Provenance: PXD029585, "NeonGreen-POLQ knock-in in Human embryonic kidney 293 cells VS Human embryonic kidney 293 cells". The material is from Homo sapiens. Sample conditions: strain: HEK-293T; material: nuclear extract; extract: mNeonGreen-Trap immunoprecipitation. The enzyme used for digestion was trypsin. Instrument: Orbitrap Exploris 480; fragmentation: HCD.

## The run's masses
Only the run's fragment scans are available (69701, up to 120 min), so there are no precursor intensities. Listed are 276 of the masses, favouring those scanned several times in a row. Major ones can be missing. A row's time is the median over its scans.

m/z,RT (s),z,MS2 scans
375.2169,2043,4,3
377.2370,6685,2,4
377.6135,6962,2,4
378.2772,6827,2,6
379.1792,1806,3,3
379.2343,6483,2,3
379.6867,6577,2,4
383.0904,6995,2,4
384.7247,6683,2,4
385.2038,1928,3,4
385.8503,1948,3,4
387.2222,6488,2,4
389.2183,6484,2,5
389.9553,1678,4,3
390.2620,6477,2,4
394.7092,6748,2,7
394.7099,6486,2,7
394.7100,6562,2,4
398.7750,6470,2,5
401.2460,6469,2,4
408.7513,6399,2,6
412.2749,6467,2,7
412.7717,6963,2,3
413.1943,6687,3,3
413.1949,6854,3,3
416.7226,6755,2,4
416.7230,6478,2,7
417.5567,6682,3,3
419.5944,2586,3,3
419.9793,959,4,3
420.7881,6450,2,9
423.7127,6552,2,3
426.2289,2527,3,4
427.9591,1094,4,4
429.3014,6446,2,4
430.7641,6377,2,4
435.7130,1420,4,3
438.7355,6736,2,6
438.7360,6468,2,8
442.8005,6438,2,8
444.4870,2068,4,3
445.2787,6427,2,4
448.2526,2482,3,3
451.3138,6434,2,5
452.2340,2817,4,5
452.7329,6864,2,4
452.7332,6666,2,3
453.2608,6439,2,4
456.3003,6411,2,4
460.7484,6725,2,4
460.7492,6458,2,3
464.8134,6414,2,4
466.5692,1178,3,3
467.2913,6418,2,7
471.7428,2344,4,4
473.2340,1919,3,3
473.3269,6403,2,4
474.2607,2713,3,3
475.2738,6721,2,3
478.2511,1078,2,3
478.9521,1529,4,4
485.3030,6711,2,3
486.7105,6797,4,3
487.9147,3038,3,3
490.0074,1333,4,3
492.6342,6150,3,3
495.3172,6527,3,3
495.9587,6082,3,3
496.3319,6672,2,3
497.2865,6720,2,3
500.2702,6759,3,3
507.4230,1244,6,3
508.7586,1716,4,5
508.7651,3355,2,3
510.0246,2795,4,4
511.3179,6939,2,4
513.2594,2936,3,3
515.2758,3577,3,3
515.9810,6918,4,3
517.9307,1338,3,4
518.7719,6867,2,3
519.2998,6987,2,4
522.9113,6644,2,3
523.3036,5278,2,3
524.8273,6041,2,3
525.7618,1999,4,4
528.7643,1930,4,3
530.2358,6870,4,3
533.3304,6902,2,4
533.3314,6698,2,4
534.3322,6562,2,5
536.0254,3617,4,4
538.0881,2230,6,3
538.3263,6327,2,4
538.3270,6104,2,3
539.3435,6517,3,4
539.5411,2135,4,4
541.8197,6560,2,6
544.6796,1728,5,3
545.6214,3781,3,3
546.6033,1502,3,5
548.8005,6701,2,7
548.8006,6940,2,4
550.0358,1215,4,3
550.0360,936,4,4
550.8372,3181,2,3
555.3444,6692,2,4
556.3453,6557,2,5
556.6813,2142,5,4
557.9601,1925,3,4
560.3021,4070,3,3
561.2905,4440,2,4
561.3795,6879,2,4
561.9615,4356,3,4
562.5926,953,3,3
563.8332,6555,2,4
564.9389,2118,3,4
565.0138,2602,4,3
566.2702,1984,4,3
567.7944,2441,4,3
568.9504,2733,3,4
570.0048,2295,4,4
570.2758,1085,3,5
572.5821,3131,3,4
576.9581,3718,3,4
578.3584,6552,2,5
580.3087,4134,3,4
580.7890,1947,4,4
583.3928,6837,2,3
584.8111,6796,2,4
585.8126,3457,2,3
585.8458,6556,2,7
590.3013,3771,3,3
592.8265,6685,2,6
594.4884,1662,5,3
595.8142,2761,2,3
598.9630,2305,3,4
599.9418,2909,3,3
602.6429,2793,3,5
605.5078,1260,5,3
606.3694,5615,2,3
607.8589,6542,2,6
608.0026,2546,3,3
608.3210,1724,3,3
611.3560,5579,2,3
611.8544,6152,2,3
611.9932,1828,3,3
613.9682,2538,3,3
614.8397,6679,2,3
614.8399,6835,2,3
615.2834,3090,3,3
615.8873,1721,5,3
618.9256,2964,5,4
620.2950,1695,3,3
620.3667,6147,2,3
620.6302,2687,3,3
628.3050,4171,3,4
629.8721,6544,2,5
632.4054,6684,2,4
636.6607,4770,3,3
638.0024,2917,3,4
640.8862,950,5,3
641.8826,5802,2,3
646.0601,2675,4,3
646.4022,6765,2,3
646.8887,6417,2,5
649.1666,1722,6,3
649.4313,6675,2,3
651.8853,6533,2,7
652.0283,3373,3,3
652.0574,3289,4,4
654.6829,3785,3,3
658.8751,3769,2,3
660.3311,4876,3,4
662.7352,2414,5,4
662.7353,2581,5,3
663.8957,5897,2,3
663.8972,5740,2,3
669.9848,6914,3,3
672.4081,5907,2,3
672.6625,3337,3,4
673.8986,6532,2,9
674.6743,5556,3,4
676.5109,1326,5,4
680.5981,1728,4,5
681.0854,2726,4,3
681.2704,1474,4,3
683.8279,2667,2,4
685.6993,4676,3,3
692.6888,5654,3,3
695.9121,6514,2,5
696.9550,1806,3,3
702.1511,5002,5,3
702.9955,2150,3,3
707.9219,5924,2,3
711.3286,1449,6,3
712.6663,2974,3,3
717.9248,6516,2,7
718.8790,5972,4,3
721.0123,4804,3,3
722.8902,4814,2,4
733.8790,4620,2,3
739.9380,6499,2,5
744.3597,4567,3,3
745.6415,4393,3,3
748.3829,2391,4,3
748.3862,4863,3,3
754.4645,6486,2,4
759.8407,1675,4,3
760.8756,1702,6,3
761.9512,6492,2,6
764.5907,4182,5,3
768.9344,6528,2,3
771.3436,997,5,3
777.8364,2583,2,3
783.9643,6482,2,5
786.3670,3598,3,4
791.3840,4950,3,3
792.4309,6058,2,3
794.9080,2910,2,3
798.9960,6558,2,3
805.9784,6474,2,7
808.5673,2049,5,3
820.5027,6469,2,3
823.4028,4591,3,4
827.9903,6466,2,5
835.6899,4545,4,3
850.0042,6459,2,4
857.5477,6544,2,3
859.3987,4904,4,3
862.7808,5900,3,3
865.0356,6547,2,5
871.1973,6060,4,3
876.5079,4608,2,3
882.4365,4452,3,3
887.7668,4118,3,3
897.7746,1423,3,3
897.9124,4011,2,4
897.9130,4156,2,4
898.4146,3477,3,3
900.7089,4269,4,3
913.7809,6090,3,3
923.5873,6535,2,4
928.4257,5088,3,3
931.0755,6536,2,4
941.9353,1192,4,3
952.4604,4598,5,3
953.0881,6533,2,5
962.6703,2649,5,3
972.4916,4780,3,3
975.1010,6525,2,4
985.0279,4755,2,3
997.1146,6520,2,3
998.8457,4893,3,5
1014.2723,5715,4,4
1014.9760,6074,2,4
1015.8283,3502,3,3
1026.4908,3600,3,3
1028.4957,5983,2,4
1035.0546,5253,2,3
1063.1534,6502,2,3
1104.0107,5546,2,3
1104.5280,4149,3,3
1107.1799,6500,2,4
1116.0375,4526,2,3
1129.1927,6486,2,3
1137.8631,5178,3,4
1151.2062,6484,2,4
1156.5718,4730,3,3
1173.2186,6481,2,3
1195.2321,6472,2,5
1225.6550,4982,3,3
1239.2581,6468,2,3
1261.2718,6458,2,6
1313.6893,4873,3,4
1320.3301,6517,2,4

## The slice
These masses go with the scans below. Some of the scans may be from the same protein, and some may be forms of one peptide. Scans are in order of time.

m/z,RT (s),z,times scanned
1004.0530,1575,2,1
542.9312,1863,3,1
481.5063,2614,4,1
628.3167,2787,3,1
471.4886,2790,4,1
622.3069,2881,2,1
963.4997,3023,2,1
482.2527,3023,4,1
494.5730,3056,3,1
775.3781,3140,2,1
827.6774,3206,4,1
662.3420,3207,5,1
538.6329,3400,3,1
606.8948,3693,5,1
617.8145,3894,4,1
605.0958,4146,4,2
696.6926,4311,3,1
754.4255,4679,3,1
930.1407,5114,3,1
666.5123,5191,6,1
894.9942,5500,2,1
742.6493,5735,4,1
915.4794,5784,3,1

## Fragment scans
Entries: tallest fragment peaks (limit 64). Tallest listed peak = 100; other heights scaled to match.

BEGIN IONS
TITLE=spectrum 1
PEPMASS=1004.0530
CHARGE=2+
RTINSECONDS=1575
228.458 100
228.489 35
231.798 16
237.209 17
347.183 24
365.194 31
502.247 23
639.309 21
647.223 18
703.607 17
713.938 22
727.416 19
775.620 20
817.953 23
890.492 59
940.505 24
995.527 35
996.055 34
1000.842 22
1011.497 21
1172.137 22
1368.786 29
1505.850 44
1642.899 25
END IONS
Peptide matches: {"NIHHHQILAINRGENLK": "90%"}
Marked peaks: b3-H2O at 347.183, b3 at 365.194, b4 at 502.247, b5 at 639.309, y15^2 at 890.492, precursor-NH3^2 at 995.527, y12 at 1368.786, y13 at 1505.850, y14 at 1642.899

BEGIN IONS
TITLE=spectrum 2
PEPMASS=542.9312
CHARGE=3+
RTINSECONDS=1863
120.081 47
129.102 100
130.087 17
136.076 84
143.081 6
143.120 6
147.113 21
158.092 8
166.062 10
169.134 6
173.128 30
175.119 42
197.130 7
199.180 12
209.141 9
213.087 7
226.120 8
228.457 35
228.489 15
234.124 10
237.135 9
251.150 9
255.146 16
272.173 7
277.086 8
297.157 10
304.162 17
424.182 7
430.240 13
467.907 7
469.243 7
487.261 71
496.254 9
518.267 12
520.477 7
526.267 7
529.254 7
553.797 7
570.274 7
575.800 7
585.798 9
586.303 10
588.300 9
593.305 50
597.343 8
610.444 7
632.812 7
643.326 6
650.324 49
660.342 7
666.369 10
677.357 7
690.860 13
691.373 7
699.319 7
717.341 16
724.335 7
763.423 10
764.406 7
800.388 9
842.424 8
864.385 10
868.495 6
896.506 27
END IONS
Peptide matches: {"KQTETEM[Oxidation]LYGSAPR": "99%"}
Marked peaks: b2-H2O^2 at 120.081, imm. Y at 136.076, y1-NH3 at 158.092, y1 at 175.119, y2-NH3 at 255.146, y2 at 272.173, b7-NH3^2 at 424.182, y4 at 430.240, b4-H2O at 469.243, y5 at 487.261, b5 at 588.300, y6 at 650.324, b6-H2O at 699.319, b6 at 717.341, y7 at 763.423, b7 at 864.385

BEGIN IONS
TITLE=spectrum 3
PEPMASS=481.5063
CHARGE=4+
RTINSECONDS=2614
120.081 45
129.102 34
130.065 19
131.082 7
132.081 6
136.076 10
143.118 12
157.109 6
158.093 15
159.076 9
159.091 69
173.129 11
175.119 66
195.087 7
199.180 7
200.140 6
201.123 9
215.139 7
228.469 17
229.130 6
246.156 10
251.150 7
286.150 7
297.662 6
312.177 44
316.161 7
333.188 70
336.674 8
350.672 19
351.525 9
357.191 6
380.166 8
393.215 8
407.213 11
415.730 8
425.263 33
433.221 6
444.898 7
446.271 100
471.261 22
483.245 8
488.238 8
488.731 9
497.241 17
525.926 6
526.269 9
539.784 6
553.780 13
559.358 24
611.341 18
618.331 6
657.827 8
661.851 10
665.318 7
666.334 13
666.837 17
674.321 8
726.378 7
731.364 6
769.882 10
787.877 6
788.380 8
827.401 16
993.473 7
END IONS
Peptide matches: {"HGANKENLELNGSILSAR": "99%"}
Marked peaks: y1-H2O at 157.109, y1-NH3 at 158.093, y1 at 175.119, b2 at 195.087, y2-NH3 at 229.130, y2 at 246.156, y3-NH3 at 316.161, y3 at 333.188, b4 at 380.166, y4 at 446.271, b9-H2O^2 at 488.238, b9-NH3^2 at 488.731, b9^2 at 497.241, b10^2 at 553.780, y5 at 559.358, b13-NH3^2 at 674.321, b9 at 993.473

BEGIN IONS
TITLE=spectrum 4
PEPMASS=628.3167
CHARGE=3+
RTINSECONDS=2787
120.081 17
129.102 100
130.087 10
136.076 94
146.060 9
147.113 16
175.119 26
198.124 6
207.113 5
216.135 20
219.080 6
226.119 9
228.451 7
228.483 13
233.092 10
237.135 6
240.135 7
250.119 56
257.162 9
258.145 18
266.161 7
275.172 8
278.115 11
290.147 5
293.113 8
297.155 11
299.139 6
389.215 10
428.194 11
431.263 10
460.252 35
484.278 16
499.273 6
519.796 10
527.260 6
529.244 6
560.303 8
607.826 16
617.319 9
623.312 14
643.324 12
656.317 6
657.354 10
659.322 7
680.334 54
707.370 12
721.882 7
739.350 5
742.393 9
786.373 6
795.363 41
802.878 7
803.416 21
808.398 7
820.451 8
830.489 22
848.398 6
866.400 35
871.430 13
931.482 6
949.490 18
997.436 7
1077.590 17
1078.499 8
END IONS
Peptide matches: {"NYYEVHKELFEGVQK": "99%"}
Marked peaks: imm. F at 120.081, y1-H2O at 129.102, y1-NH3 at 130.087, imm. Y at 136.076, y1 at 147.113, y4^2 at 216.135, a2 at 250.119, y2-H2O at 257.162, y2-NH3 at 258.145, y2 at 275.172, b2 at 278.115, y4 at 431.263, y5 at 560.303, y10^2 at 607.826, y11^2 at 657.354, y6 at 707.370, y12^2 at 721.882, y13^2 at 803.416, y7 at 820.451, y8-H2O at 931.482, y8 at 949.490, y9 at 1077.590
Probable co-eluting peptide: SKPGAAM[Oxidation]VEMADGYAVDR [z=3] - y1 at 175.119, y2 at 290.147, y3 at 389.215, y4 at 460.252, y5 at 623.312, y6 at 680.334, y7 at 795.363, y8 at 866.400, y9 at 997.436

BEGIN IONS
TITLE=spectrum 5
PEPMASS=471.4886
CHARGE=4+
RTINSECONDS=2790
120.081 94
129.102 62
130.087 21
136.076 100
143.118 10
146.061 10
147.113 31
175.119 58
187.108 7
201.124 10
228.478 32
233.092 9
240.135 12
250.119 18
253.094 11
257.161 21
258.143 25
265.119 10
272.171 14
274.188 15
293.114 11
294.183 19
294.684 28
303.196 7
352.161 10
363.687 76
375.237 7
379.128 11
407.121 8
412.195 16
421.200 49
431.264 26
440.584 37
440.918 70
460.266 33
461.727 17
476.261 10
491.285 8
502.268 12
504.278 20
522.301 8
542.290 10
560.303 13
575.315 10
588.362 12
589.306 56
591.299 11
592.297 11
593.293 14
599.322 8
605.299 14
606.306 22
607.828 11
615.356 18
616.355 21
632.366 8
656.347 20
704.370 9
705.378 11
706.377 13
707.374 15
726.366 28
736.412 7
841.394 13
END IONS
Same neutral mass as scan 4, at another charge and at about the same time. Recurring here: scan 4's y1, y4, y5, y6 and y10^2.
Peptide matches: {"NYYEVHKELFEGVQK": "90%"}
Marked peaks: imm. F at 120.081, y1-H2O at 129.102, y1-NH3 at 130.087, imm. Y at 136.076, y1 at 147.113, a2 at 250.119, y2-H2O at 257.161, y2-NH3 at 258.143, y4 at 431.264, y5-H2O at 542.290, y5 at 560.303, y10-NH3^2 at 599.322, y10^2 at 607.828, y6 at 707.374

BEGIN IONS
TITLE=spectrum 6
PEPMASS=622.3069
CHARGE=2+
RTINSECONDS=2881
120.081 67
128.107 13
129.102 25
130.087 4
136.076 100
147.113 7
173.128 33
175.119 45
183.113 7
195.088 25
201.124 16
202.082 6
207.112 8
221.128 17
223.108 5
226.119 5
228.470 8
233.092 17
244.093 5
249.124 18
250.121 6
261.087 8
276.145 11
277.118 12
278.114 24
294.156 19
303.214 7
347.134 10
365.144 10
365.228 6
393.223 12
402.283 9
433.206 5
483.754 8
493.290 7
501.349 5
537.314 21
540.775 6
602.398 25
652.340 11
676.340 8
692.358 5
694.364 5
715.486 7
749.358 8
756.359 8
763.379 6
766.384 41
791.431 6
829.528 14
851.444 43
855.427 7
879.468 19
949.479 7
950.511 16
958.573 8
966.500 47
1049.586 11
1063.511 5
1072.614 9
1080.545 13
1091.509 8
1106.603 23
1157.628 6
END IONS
Peptide matches: {"YNSLNDSFKR": "99%"}
Marked peaks: imm. F at 120.081, imm. Y at 136.076, int. SL-CO at 173.128, y1 at 175.119, int. SL-H2O at 183.113, int. SL at 201.124, int. NS at 202.082, a2 at 250.121, b2-NH3 at 261.087, b2 at 278.114, y2 at 303.214, b3-H2O at 347.134, b3 at 365.144, y8^2 at 483.754, y4 at 537.314, y9^2 at 540.775, y5 at 652.340, y6-NH3 at 749.358, y6 at 766.384, y7 at 879.468, y8-NH3 at 949.479, y8 at 966.500, y9-NH3 at 1063.511, y9 at 1080.545

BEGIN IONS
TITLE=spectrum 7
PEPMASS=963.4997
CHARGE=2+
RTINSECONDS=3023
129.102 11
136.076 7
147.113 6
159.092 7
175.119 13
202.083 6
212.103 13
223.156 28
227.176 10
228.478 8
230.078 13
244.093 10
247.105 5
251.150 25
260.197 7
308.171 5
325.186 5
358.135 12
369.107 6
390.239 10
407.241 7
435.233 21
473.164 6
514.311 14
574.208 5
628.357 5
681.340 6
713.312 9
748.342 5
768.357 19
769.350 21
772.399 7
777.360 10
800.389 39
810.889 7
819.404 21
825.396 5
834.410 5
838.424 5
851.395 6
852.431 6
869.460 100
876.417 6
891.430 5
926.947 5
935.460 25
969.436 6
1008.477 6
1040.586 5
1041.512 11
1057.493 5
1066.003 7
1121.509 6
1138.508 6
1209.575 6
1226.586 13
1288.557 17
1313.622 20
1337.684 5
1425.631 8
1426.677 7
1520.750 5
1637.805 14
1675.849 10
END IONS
Peptide matches: {"HIGVGMYQHDVSQTLLK": "99%"}
Marked peaks: y1-H2O at 129.102, imm. Y at 136.076, y1 at 147.113, a2 at 223.156, b2 at 251.150, y2 at 260.197, b3 at 308.171, b4 at 407.241, b14-H2O^2 at 768.357, b14^2 at 777.360, b15-NH3^2 at 825.396, y15^2 at 838.424, b10 at 1138.508, y15 at 1675.849
Probable co-eluting peptide: NDQDTWDYTNPNLSGQGDPGSNPNKR [z=3] - y1 at 175.119, b2 at 230.078, b3 at 358.135, b4 at 473.164, y4 at 514.311, b5 at 574.208, y5 at 628.357, y8 at 869.460, y10 at 1041.512, y12 at 1226.586, y13 at 1313.622, y16 at 1637.805

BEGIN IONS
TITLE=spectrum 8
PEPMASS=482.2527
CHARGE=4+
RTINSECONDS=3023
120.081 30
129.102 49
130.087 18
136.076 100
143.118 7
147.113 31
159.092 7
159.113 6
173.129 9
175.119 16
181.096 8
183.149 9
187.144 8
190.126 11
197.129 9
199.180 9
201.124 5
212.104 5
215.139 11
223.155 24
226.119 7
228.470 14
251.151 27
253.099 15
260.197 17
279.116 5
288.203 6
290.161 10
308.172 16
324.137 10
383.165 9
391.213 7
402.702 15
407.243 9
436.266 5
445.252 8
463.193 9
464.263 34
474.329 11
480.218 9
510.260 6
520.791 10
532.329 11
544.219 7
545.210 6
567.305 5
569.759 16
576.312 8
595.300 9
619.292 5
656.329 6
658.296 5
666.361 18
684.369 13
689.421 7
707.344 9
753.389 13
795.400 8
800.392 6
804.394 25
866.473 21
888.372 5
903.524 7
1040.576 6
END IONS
Same neutral mass as scan 7, in a different charge state and at about the same time. Recurring here: scan 7's b2, b3, b4, y1 and y2.
Peptide matches: {"HIGVGMYQHDVSQTLLK": "99%"}
Marked peaks: y1-H2O at 129.102, y1-NH3 at 130.087, imm. Y at 136.076, y1 at 147.113, y3^2 at 187.144, int. TL-H2O at 197.129, int. TL at 215.139, a2 at 223.155, b2 at 251.151, y2 at 260.197, b3-H2O at 290.161, b3 at 308.172, b4 at 407.243, a5 at 436.266, b5 at 464.263, y4 at 474.329, int. QHDV at 480.218, y9^2 at 520.791, int. YQHD at 544.219, a6 at 567.305, b10^2 at 569.759, y10-NH3^2 at 576.312, b6 at 595.300, b11^2 at 619.292, y6 at 689.421, y8 at 903.524, y9 at 1040.576

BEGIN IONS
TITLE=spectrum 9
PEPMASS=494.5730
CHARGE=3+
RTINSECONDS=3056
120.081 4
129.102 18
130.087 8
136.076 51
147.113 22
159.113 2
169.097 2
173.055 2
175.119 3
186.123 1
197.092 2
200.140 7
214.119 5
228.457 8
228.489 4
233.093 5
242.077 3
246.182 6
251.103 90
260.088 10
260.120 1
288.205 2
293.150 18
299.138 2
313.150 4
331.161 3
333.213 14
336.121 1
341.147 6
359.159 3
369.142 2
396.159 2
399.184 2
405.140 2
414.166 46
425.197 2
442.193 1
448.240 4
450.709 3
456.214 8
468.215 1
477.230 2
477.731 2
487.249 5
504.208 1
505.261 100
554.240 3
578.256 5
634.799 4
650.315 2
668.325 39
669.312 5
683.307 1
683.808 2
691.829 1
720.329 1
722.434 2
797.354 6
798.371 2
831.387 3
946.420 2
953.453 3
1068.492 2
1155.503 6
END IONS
Peptide matches: {"VNISDGVKDEFCR": "99%"}
Marked peaks: imm. F at 120.081, y1 at 175.119, a2 at 186.123, b2-NH3 at 197.092, b2 at 214.119, y2-H2O at 260.120, y6^2 at 399.184, y3 at 425.197, y8^2 at 477.230, y8^2 iso1 at 477.731, y4 at 554.240, y10^2 at 578.256, y11^2 at 634.799, b7-NH3 at 668.325, y12-NH3^2 at 683.307, y12-NH3^2 iso1 at 683.808, y12^2 at 691.829, y6 at 797.354, y8 at 953.453, y10 at 1155.503

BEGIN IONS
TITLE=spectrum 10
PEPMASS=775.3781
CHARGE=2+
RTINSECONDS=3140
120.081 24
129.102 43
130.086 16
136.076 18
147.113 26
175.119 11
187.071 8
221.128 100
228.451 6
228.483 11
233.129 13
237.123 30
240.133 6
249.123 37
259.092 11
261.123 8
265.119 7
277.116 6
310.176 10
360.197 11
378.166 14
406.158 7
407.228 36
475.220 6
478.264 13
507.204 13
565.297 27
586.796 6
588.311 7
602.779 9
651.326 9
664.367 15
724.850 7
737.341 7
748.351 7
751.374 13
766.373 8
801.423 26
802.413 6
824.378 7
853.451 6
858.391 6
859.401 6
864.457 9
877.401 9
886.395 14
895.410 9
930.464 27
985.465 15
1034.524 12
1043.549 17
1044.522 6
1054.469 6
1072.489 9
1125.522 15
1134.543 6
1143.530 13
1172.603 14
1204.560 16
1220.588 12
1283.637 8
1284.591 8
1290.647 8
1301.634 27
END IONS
Peptide matches: {"TFEELEHVSAPYK": "99%"}
Marked peaks: imm. F at 120.081, y1-H2O at 129.102, y1-NH3 at 130.086, imm. Y at 136.076, y1 at 147.113, a2 at 221.128, int. PY-CO at 233.129, b2 at 249.123, int. EE at 259.092, int. PY at 261.123, int. FE at 277.116, y2 at 310.176, b3 at 378.166, int. FEE at 406.158, y3 at 407.228, y4 at 478.264, b4 at 507.204, y5 at 565.297, y10^2 at 586.796, y11^2 at 651.326, y6 at 664.367, y12^2 at 724.850, precursor-H2O^2 at 766.373, y7 at 801.423, b7 at 886.395, y8 at 930.464, b8 at 985.465, y9 at 1043.549, b9-H2O at 1054.469, b9 at 1072.489, b10-H2O at 1125.522, b10 at 1143.530, y10 at 1172.603, y11-H2O at 1283.637, y11 at 1301.634

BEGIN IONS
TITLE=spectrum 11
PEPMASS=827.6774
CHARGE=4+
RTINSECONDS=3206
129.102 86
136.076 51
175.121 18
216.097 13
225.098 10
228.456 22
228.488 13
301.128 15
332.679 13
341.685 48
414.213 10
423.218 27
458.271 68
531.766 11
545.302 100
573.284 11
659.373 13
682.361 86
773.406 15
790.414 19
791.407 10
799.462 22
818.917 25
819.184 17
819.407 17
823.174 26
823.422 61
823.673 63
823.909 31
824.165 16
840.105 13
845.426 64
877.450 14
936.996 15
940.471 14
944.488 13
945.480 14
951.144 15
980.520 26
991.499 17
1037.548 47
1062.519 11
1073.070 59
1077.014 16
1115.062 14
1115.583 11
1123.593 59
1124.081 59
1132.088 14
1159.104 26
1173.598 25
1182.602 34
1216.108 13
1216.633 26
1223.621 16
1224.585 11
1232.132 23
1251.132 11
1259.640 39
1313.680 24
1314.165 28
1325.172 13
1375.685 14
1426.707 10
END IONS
Peptide matches: {"KLNTTTMSNATANSSIRPIFGGTVYHSPVSR": "99%"}
Marked peaks: imm. Y at 136.076, y1 at 175.121, int. NT at 216.097, int. HS at 225.098, int. YH at 301.128, y6-H2O^2 at 332.679, y6^2 at 341.685, y7-H2O^2 at 414.213, y7^2 at 423.218, y4 at 458.271, b10^2 at 531.766, y5 at 545.302, b11-H2O^2 at 573.284, b6 at 659.373, y6 at 682.361, b7 at 790.414, precursor-H2O^4 at 823.174, precursor-NH3^4 at 823.422, precursor-NH3^4 iso1 at 823.673, y24^3 at 840.105, y7 at 845.426, b8 at 877.450, y17^2 at 936.996, y8 at 944.488, y27^3 at 951.144, y18^2 at 980.520, b9 at 991.499, y19^2 at 1037.548, b10 at 1062.519, y20^2 at 1073.070, y21-NH3^2 at 1115.062, y21^2 at 1123.593, b22^2 at 1132.088, y22^2 at 1159.104, b23-H2O^2 at 1173.598, b23^2 at 1182.602, y23^2 at 1216.108, b24-NH3^2 at 1223.621, b24^2 at 1232.132, y24-NH3^2 at 1251.132, y24^2 at 1259.640, b25^2 at 1313.680, y25^2 at 1325.172, y26^2 at 1375.685

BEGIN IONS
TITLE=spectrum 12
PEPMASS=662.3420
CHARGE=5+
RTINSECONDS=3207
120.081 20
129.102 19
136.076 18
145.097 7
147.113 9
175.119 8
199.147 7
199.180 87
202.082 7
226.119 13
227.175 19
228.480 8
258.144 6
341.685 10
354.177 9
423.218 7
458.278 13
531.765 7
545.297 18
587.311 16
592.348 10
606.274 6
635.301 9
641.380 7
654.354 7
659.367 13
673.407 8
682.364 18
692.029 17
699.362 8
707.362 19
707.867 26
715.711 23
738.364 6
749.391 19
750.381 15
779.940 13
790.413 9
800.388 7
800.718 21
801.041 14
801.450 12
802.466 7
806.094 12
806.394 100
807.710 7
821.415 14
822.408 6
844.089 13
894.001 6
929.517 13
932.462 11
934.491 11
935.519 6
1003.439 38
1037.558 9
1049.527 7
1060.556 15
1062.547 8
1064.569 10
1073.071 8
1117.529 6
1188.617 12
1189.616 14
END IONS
Same neutral mass as scan 11, at another charge and at about the same time. Shared peaks include that scan's y1, y4, y5, y6, y6^2, y7^2, y19^2 and y20^2.
Peptide matches: {"KLNTTTMSNATANSSIRPIFGGTVYHSPVSR": "90%"}
Marked peaks: imm. F at 120.081, imm. Y at 136.076, y1 at 175.119, int. GTV at 258.144, y6^2 at 341.685, y7^2 at 423.218, y4 at 458.278, b10^2 at 531.765, y5 at 545.297, b6 at 659.367, y6 at 682.364, y19^3 at 692.029, y20^3 at 715.711, y21^3 at 749.391, y14-NH3^2 at 750.381, b7 at 790.413, y19^2 at 1037.558, y30^3 at 1060.556, y20-NH3^2 at 1064.569, y20^2 at 1073.071

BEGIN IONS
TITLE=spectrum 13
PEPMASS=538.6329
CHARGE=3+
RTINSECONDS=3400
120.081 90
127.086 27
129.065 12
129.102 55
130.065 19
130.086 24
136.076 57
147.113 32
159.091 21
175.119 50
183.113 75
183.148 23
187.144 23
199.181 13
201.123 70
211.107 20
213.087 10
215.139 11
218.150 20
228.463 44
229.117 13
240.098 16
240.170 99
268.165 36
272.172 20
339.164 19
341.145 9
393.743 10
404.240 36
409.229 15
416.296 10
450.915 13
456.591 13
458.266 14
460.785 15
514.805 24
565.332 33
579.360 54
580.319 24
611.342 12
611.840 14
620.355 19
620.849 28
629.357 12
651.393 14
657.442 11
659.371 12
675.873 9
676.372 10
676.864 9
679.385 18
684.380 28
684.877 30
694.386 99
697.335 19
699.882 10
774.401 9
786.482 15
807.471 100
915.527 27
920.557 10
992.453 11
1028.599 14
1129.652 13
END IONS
Peptide matches: {"EVQQTLEELRAVAK": "99%"}
Marked peaks: y1-H2O at 129.102, y1-NH3 at 130.086, y1 at 147.113, a2 at 201.123, b2-H2O at 211.107, y2 at 218.150, b2 at 229.117, b3-H2O at 339.164, y7^2 at 393.743, y8^2 at 458.266, y9^2 at 514.805, y10^2 at 565.332, y11-H2O^2 at 620.355, y11-NH3^2 at 620.849, y11^2 at 629.357, y6 at 657.442, y12-H2O^2 at 684.380, y12-NH3^2 at 684.877, y7 at 786.482, y8 at 915.527, y9 at 1028.599, y10 at 1129.652

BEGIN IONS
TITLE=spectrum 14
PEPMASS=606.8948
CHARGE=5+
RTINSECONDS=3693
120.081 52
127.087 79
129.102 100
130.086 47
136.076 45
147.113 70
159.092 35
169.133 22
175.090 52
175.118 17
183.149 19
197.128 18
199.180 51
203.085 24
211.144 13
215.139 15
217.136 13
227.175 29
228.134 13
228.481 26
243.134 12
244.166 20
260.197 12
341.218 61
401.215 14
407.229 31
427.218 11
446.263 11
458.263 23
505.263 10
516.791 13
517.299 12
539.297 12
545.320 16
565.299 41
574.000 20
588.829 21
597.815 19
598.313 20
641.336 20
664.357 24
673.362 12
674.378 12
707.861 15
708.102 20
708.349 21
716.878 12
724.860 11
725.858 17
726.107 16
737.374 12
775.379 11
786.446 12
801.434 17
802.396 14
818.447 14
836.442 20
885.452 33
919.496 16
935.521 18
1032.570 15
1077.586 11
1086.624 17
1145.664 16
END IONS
Compared with scan 10, the neutral mass is about 1480.70 Da heavier. Shared peaks include that scan's y1, y3, y5, y6, y7 and y12^2.
Peptide matches: {"MSECLLKAM[Oxidation]LNCKTFEELEHVSAPYK": "75%", "M[Oxidation]SECLLKAMLNCKTFEELEHVSAPYK": "10%"}
Marked peaks (first sequence): imm. F at 120.081, y1-H2O at 129.102, y1-NH3 at 130.086, imm. Y at 136.076, y1 at 147.113, y7^2 at 401.215, y3 at 407.229, y5 at 565.299, y6 at 664.357, y12^2 at 724.860, y13^2 at 775.379, y7 at 801.434

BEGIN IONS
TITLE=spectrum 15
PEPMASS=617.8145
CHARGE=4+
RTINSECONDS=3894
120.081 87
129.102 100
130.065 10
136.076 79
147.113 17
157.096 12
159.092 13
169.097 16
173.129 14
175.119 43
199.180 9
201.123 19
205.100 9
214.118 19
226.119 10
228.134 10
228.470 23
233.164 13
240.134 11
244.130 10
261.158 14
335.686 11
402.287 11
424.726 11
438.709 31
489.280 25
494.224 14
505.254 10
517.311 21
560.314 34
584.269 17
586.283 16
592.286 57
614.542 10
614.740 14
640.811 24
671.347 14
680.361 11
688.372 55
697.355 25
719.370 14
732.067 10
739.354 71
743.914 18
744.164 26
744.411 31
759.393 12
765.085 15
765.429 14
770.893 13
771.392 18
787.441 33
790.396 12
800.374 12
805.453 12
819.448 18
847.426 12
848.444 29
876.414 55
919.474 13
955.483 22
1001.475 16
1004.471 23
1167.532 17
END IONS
Peptide matches: {"VNEKDVDKFLLYQHFSCNIR": "99%"}
Marked peaks: imm. F at 120.081, imm. Y at 136.076, y1 at 175.119, b2 at 214.118, int. NI at 228.134, int. FL-CO at 233.164, int. KD at 244.130, int. FL at 261.158, y7^2 at 438.709, y8-NH3^2 at 494.224, y4 at 505.254, y9^2 at 584.269, b5 at 586.283, y5 at 592.286, y10^2 at 640.811, y11^2 at 697.355, y6 at 739.354, y12^2 at 770.893, y12^2 iso1 at 771.392, y19^3 at 790.396, b7 at 800.374, y7 at 876.414, y8 at 1004.471, y9 at 1167.532

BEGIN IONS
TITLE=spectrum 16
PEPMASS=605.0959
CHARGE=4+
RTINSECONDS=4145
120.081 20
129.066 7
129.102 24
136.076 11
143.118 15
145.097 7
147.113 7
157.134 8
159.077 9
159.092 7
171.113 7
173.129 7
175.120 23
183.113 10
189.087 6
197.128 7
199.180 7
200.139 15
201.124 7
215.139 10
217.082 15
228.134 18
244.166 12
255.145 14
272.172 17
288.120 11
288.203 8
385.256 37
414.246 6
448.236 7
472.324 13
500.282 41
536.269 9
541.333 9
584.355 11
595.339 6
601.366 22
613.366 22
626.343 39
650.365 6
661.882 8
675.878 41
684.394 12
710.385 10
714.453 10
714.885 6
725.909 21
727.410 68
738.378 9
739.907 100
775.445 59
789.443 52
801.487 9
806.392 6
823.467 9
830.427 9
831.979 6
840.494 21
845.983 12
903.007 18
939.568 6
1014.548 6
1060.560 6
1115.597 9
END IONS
Peptide matches: {"RSLGLGPGERVEVQVLNIDIPR": "99%"}
Marked peaks: int. LG-CO at 143.118, int. LG at 171.113, int. SL-CO at 173.129, y1 at 175.120, int. SL-H2O at 183.113, int. VQ-CO at 200.139, int. SL at 201.124, int. VQ at 228.134, y2-NH3 at 255.145, y2 at 272.172, y3 at 385.256, b4 at 414.246, y4 at 500.282, b6 at 584.355, y5 at 613.366, b12^2 at 626.343, b13^2 at 675.878, y6-NH3 at 710.385, y6 at 727.410, b14^2 at 739.907, b15^2 at 789.443, y7-NH3 at 823.467, y7 at 840.494, b16^2 at 845.983, b17^2 at 903.007, y8 at 939.568
Probable co-eluting peptide: KEGLISQDGSSLEALLR [z=3] - y2 at 288.203, y4 at 472.324, b5 at 541.333, y5 at 601.366, y6 at 714.453, y7 at 801.487, y10 at 1060.560

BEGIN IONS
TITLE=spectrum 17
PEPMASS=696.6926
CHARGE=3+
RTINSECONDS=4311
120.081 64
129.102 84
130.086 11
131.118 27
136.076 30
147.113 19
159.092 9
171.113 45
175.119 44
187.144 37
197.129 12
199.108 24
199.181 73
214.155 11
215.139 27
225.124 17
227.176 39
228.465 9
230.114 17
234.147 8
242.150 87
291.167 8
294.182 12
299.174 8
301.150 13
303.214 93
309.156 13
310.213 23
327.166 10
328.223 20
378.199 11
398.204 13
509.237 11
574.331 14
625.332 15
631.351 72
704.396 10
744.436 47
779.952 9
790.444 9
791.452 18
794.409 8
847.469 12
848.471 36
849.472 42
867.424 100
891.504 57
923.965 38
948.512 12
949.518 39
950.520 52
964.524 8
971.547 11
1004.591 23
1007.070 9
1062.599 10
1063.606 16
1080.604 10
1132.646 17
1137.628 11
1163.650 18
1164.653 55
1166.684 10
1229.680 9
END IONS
Peptide matches: {"LQIPEEEREAVATIMSGSK": "99%"}
Marked peaks: y1-H2O at 129.102, y1-NH3 at 130.086, y1 at 147.113, a2 at 214.155, b2-NH3 at 225.124, y2 at 234.147, b2 at 242.150, y3 at 291.167, y4 at 378.199, y5 at 509.237, y12^2 at 625.332, y8 at 794.409, y16^2 at 867.424, y17^2 at 923.965

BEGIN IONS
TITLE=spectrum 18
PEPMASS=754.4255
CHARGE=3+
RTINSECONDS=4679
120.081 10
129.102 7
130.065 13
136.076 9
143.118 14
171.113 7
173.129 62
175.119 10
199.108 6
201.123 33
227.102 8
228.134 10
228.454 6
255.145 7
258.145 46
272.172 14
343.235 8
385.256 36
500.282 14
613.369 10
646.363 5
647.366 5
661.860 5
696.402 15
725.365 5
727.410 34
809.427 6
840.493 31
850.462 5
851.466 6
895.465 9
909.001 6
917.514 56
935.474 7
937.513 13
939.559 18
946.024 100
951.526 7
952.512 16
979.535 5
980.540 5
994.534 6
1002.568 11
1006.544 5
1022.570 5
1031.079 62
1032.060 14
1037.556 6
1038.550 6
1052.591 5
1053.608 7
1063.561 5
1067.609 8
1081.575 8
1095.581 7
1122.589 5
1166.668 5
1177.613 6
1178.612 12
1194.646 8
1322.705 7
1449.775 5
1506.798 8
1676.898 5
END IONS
Relative to scan 16, this peptide measures about 156.10 Da lighter. The peaks in common include scan 16's y1, y2, y3, y4, y5, y6, y7 and y8. Moved by the same mass, divided by the ion's charge: scan 16's b4 to 258.145 (b3 here), b14^2 to 661.860 (b13^2 here).
Peptide matches: {"SLGLGPGERVEVQVLNIDIPR": "99%"}
Marked peaks: int. LG-CO at 143.118, int. LG at 171.113, a2 at 173.129, y1 at 175.119, b2 at 201.123, int. VQ at 228.134, y2-NH3 at 255.145, b3 at 258.145, y2 at 272.172, y3 at 385.256, y4 at 500.282, y5 at 613.369, b13^2 at 661.860, y6 at 727.410, y7 at 840.493, y16-NH3^2 at 909.001, y16^2 at 917.514, y17-NH3^2 at 937.513, y8 at 939.559, y17^2 at 946.024, y18^2 at 1002.568, y19-NH3^2 at 1022.570, y19^2 at 1031.079, b11 at 1095.581, b12-NH3 at 1177.613, b12 at 1194.646, b13 at 1322.705

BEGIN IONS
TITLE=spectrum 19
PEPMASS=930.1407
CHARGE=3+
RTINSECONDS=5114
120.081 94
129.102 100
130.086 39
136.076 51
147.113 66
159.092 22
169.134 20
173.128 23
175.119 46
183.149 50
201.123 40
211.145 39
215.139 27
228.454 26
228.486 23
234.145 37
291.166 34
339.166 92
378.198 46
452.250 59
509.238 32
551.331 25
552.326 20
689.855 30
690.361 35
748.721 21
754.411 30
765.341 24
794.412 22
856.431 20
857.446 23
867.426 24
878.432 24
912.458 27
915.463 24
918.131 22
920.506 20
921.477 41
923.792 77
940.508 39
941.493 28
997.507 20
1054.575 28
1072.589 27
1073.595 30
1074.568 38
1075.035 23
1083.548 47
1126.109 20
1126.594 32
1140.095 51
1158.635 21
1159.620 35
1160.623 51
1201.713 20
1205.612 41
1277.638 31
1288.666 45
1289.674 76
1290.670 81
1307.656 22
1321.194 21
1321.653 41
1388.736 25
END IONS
Peptide matches: {"ELWDRLQIPEEEREAVATIMSGSK with an M+1 precursor": "90%"}
Marked peaks: y1-H2O at 129.102, y1-NH3 at 130.086, y1 at 147.113, imm. W at 159.092, a2 at 215.139, y2 at 234.145, y3 at 291.166, y4 at 378.198, y5 at 509.238, y13^2 at 689.855, y13^2 iso1 at 690.361, y8 at 794.412, y16^2 at 867.426, b14^2 at 912.458, y17-NH3^2 at 915.463, precursor-H2O^3 at 923.792, b7 at 941.493, b16^2 at 997.507, b8 at 1054.575, b18-NH3^2 at 1075.035, b18^2 at 1083.548, b19^2 at 1140.095, b20^2 at 1205.612, b22^2 at 1277.638

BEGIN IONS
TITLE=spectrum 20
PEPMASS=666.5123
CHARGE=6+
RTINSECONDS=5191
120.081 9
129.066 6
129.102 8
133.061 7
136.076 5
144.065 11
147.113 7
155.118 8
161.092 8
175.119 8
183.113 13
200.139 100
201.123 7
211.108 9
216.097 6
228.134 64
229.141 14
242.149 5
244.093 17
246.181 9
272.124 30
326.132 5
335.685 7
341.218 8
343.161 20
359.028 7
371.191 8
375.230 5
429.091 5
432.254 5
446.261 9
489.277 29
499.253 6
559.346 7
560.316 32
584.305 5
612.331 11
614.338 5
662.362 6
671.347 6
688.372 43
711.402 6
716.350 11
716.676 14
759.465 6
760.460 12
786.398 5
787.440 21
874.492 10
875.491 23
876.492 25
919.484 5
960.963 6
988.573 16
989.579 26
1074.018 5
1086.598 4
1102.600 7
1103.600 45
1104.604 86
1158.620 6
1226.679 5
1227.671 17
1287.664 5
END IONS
Peptide matches: {"LQTTVHTLQVIIDGLSQPESFDFRTDFDKPDFKR": "60%"}
Marked peaks: imm. F at 120.081, y1 at 175.119, b2 at 242.149, int. LQV at 341.218, y5 at 662.362, y17^3 at 716.350, y12^2 at 786.398, b8-H2O at 876.492, y15^2 at 960.963, y17^2 at 1074.018, b10-H2O at 1103.600, b10-NH3 at 1104.604

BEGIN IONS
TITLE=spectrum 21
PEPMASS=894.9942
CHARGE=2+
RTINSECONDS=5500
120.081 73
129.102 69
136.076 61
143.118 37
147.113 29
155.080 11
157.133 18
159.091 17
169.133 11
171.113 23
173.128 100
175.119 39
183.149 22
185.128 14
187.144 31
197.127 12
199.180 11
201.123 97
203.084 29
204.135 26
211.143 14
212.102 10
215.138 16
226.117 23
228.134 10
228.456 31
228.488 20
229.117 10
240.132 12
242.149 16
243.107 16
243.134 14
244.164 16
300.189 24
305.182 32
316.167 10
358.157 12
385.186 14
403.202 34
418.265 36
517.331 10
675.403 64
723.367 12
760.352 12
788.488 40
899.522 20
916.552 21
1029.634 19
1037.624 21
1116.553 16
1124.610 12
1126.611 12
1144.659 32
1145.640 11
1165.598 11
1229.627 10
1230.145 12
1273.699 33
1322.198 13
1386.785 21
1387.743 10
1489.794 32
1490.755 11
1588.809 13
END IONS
Peptide matches: {"SIVCLEDLQIGTVLTGK": "99%"}
Marked peaks: y1-H2O at 129.102, int. IG-CO at 143.118, y1 at 147.113, int. IG at 171.113, a2 at 173.128, int. LT-CO at 187.144, int. LT-H2O at 197.127, b2 at 201.123, int. VC at 203.084, y2 at 204.135, int. LT at 215.138, int. DL at 229.117, int. LQ at 242.149, int. LE at 243.134, b3 at 300.189, y3 at 305.182, int. IVC at 316.167, b4-H2O at 385.186, b4 at 403.202, y4 at 418.265, y5 at 517.331, y7 at 675.403, b7 at 760.352, y8 at 788.488, y9-NH3 at 899.522, y9 at 916.552, y10 at 1029.634, y11 at 1144.659, y12 at 1273.699, y13 at 1386.785, y14 at 1489.794

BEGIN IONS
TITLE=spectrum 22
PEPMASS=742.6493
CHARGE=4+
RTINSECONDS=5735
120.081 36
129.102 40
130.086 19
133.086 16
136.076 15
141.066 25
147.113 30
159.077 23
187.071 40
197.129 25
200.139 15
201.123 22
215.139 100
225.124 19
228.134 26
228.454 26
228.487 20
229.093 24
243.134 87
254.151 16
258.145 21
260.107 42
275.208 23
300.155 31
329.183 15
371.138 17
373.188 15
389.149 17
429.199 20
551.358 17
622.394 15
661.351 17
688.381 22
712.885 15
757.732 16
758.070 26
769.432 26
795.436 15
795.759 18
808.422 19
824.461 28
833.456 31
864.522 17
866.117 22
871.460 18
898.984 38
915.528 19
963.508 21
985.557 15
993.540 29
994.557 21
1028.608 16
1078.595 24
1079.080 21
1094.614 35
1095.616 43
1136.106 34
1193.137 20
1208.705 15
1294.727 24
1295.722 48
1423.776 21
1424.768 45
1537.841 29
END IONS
Compared with scan 13, this peptide measures about 1353.69 Da heavier. Shared peaks include scan 13's y1, y8 and y9.
Peptide matches: {"ELINNLDADSLREVQQTLEELRAVAK": "90%"}
Marked peaks: y1-H2O at 129.102, y1-NH3 at 130.086, y1 at 147.113, y2-H2O at 200.139, y2-NH3 at 201.123, a2 at 215.139, b2-H2O at 225.124, b2 at 243.134, int. LDA at 300.155, y20^3 at 757.732, y20^3 iso1 at 758.070, y21^3 at 795.436, y22^3 at 833.456, y23^3 at 871.460, y8 at 915.528, y17^2 at 985.557, y9 at 1028.608, y19^2 at 1078.595, y20^2 at 1136.106

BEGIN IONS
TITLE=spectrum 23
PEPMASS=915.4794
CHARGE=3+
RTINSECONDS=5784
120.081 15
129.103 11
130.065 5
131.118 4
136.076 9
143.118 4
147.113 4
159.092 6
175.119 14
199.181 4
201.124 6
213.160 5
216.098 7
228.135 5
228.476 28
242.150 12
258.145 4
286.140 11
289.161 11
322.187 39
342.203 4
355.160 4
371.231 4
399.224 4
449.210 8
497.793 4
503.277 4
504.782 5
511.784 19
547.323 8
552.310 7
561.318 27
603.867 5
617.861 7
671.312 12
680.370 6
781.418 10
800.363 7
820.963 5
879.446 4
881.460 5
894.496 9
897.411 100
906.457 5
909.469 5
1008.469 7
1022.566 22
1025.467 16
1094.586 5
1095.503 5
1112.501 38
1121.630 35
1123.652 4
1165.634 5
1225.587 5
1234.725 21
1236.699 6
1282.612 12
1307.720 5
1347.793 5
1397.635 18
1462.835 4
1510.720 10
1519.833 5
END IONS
Peptide matches: {"LQTTVHTLQVIIDGLSQPESFDFR": "99%"}
Marked peaks: imm. F at 120.081, y1 at 175.119, int. TV at 201.124, int. VI at 213.160, int. SQ at 216.098, int. QV at 228.135, b2 at 242.150, int. GLS at 258.145, int. IDG at 286.140, y2 at 322.187, int. IID at 342.203, int. QPE at 355.160, int. IIDG at 399.224, y7^2 at 449.210, b9-NH3^2 at 503.277, b9^2 at 511.784, b10-H2O^2 at 552.310, b10^2 at 561.318, b11^2 at 617.861, y5 at 671.312, b6 at 680.370, b7 at 781.418, y6 at 800.363, b8 at 894.496, y7 at 897.411, precursor-H2O^3 at 909.469, b9 at 1022.566, y8 at 1025.467, y9 at 1112.501, b10 at 1121.630, y10 at 1225.587, b11 at 1234.725, y11 at 1282.612, b12 at 1347.793, y12 at 1397.635, b13 at 1462.835, y13 at 1510.720, b14 at 1519.833

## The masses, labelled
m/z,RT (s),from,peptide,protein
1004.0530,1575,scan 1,NIHHHQILAINRGENLK,SRBD1
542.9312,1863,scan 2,KQTETEM[Oxidation]LYGSAPR,PRC1
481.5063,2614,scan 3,HGANKENLELNGSILSAR,a variant or close relative of PRC1
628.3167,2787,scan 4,NYYEVHKELFEGVQK,PRC1
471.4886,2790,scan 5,NYYEVHKELFEGVQK,PRC1
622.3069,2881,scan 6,YNSLNDSFKR,SRBD1
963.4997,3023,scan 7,HIGVGMYQHDVSQTLLK,SRBD1
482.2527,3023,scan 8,HIGVGMYQHDVSQTLLK,SRBD1
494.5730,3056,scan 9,VNISDGVKDEFCR,SRBD1
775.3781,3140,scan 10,TFEELEHVSAPYK,SRBD1
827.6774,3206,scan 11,KLNTTTMSNATANSSIRPIFGGTVYHSPVSR,PRC1
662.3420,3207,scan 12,KLNTTTMSNATANSSIRPIFGGTVYHSPVSR,PRC1
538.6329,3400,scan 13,EVQQTLEELRAVAK,SRBD1
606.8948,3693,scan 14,MSECLLKAM[Oxidation]LNCKTFEELEHVSAPYK (site uncertain),SRBD1
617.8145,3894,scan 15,VNEKDVDKFLLYQHFSCNIR,SRBD1
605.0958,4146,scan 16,RSLGLGPGERVEVQVLNIDIPR,SRBD1
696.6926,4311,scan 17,LQIPEEEREAVATIMSGSK,PRC1
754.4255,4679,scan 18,SLGLGPGERVEVQVLNIDIPR,SRBD1
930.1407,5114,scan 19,ELWDRLQIPEEEREAVATIMSGSK with an M+1 precursor,PRC1
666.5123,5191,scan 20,LQTTVHTLQVIIDGLSQPESFDFRTDFDKPDFKR (uncertain),"SRBD1, if the peptide is right"
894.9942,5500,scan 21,SIVCLEDLQIGTVLTGK,SRBD1
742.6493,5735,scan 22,ELINNLDADSLREVQQTLEELRAVAK,SRBD1
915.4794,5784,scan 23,LQTTVHTLQVIIDGLSQPESFDFR,SRBD1

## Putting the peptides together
- Scans 1, 6, 7, 8, 9, 10, 13, 14, 15, 16, 18, 21, 22 and 23: 13 peptides of S1 RNA-binding domain-containing protein 1 (SRBD1, Q8N5C6). These scans cover residues 251-276, 291-316, 410-446, 452-464, 486-495, 676-692, 875-898, 909-925 and 963-984 of its 995 residues. Scan 20 may belong here too.
- Scans 2, 3, 4, 5, 11, 12, 17 and 19: 6 peptides of Protein regulator of cytokinesis 1 (PRC1, O43663) or of its close relatives.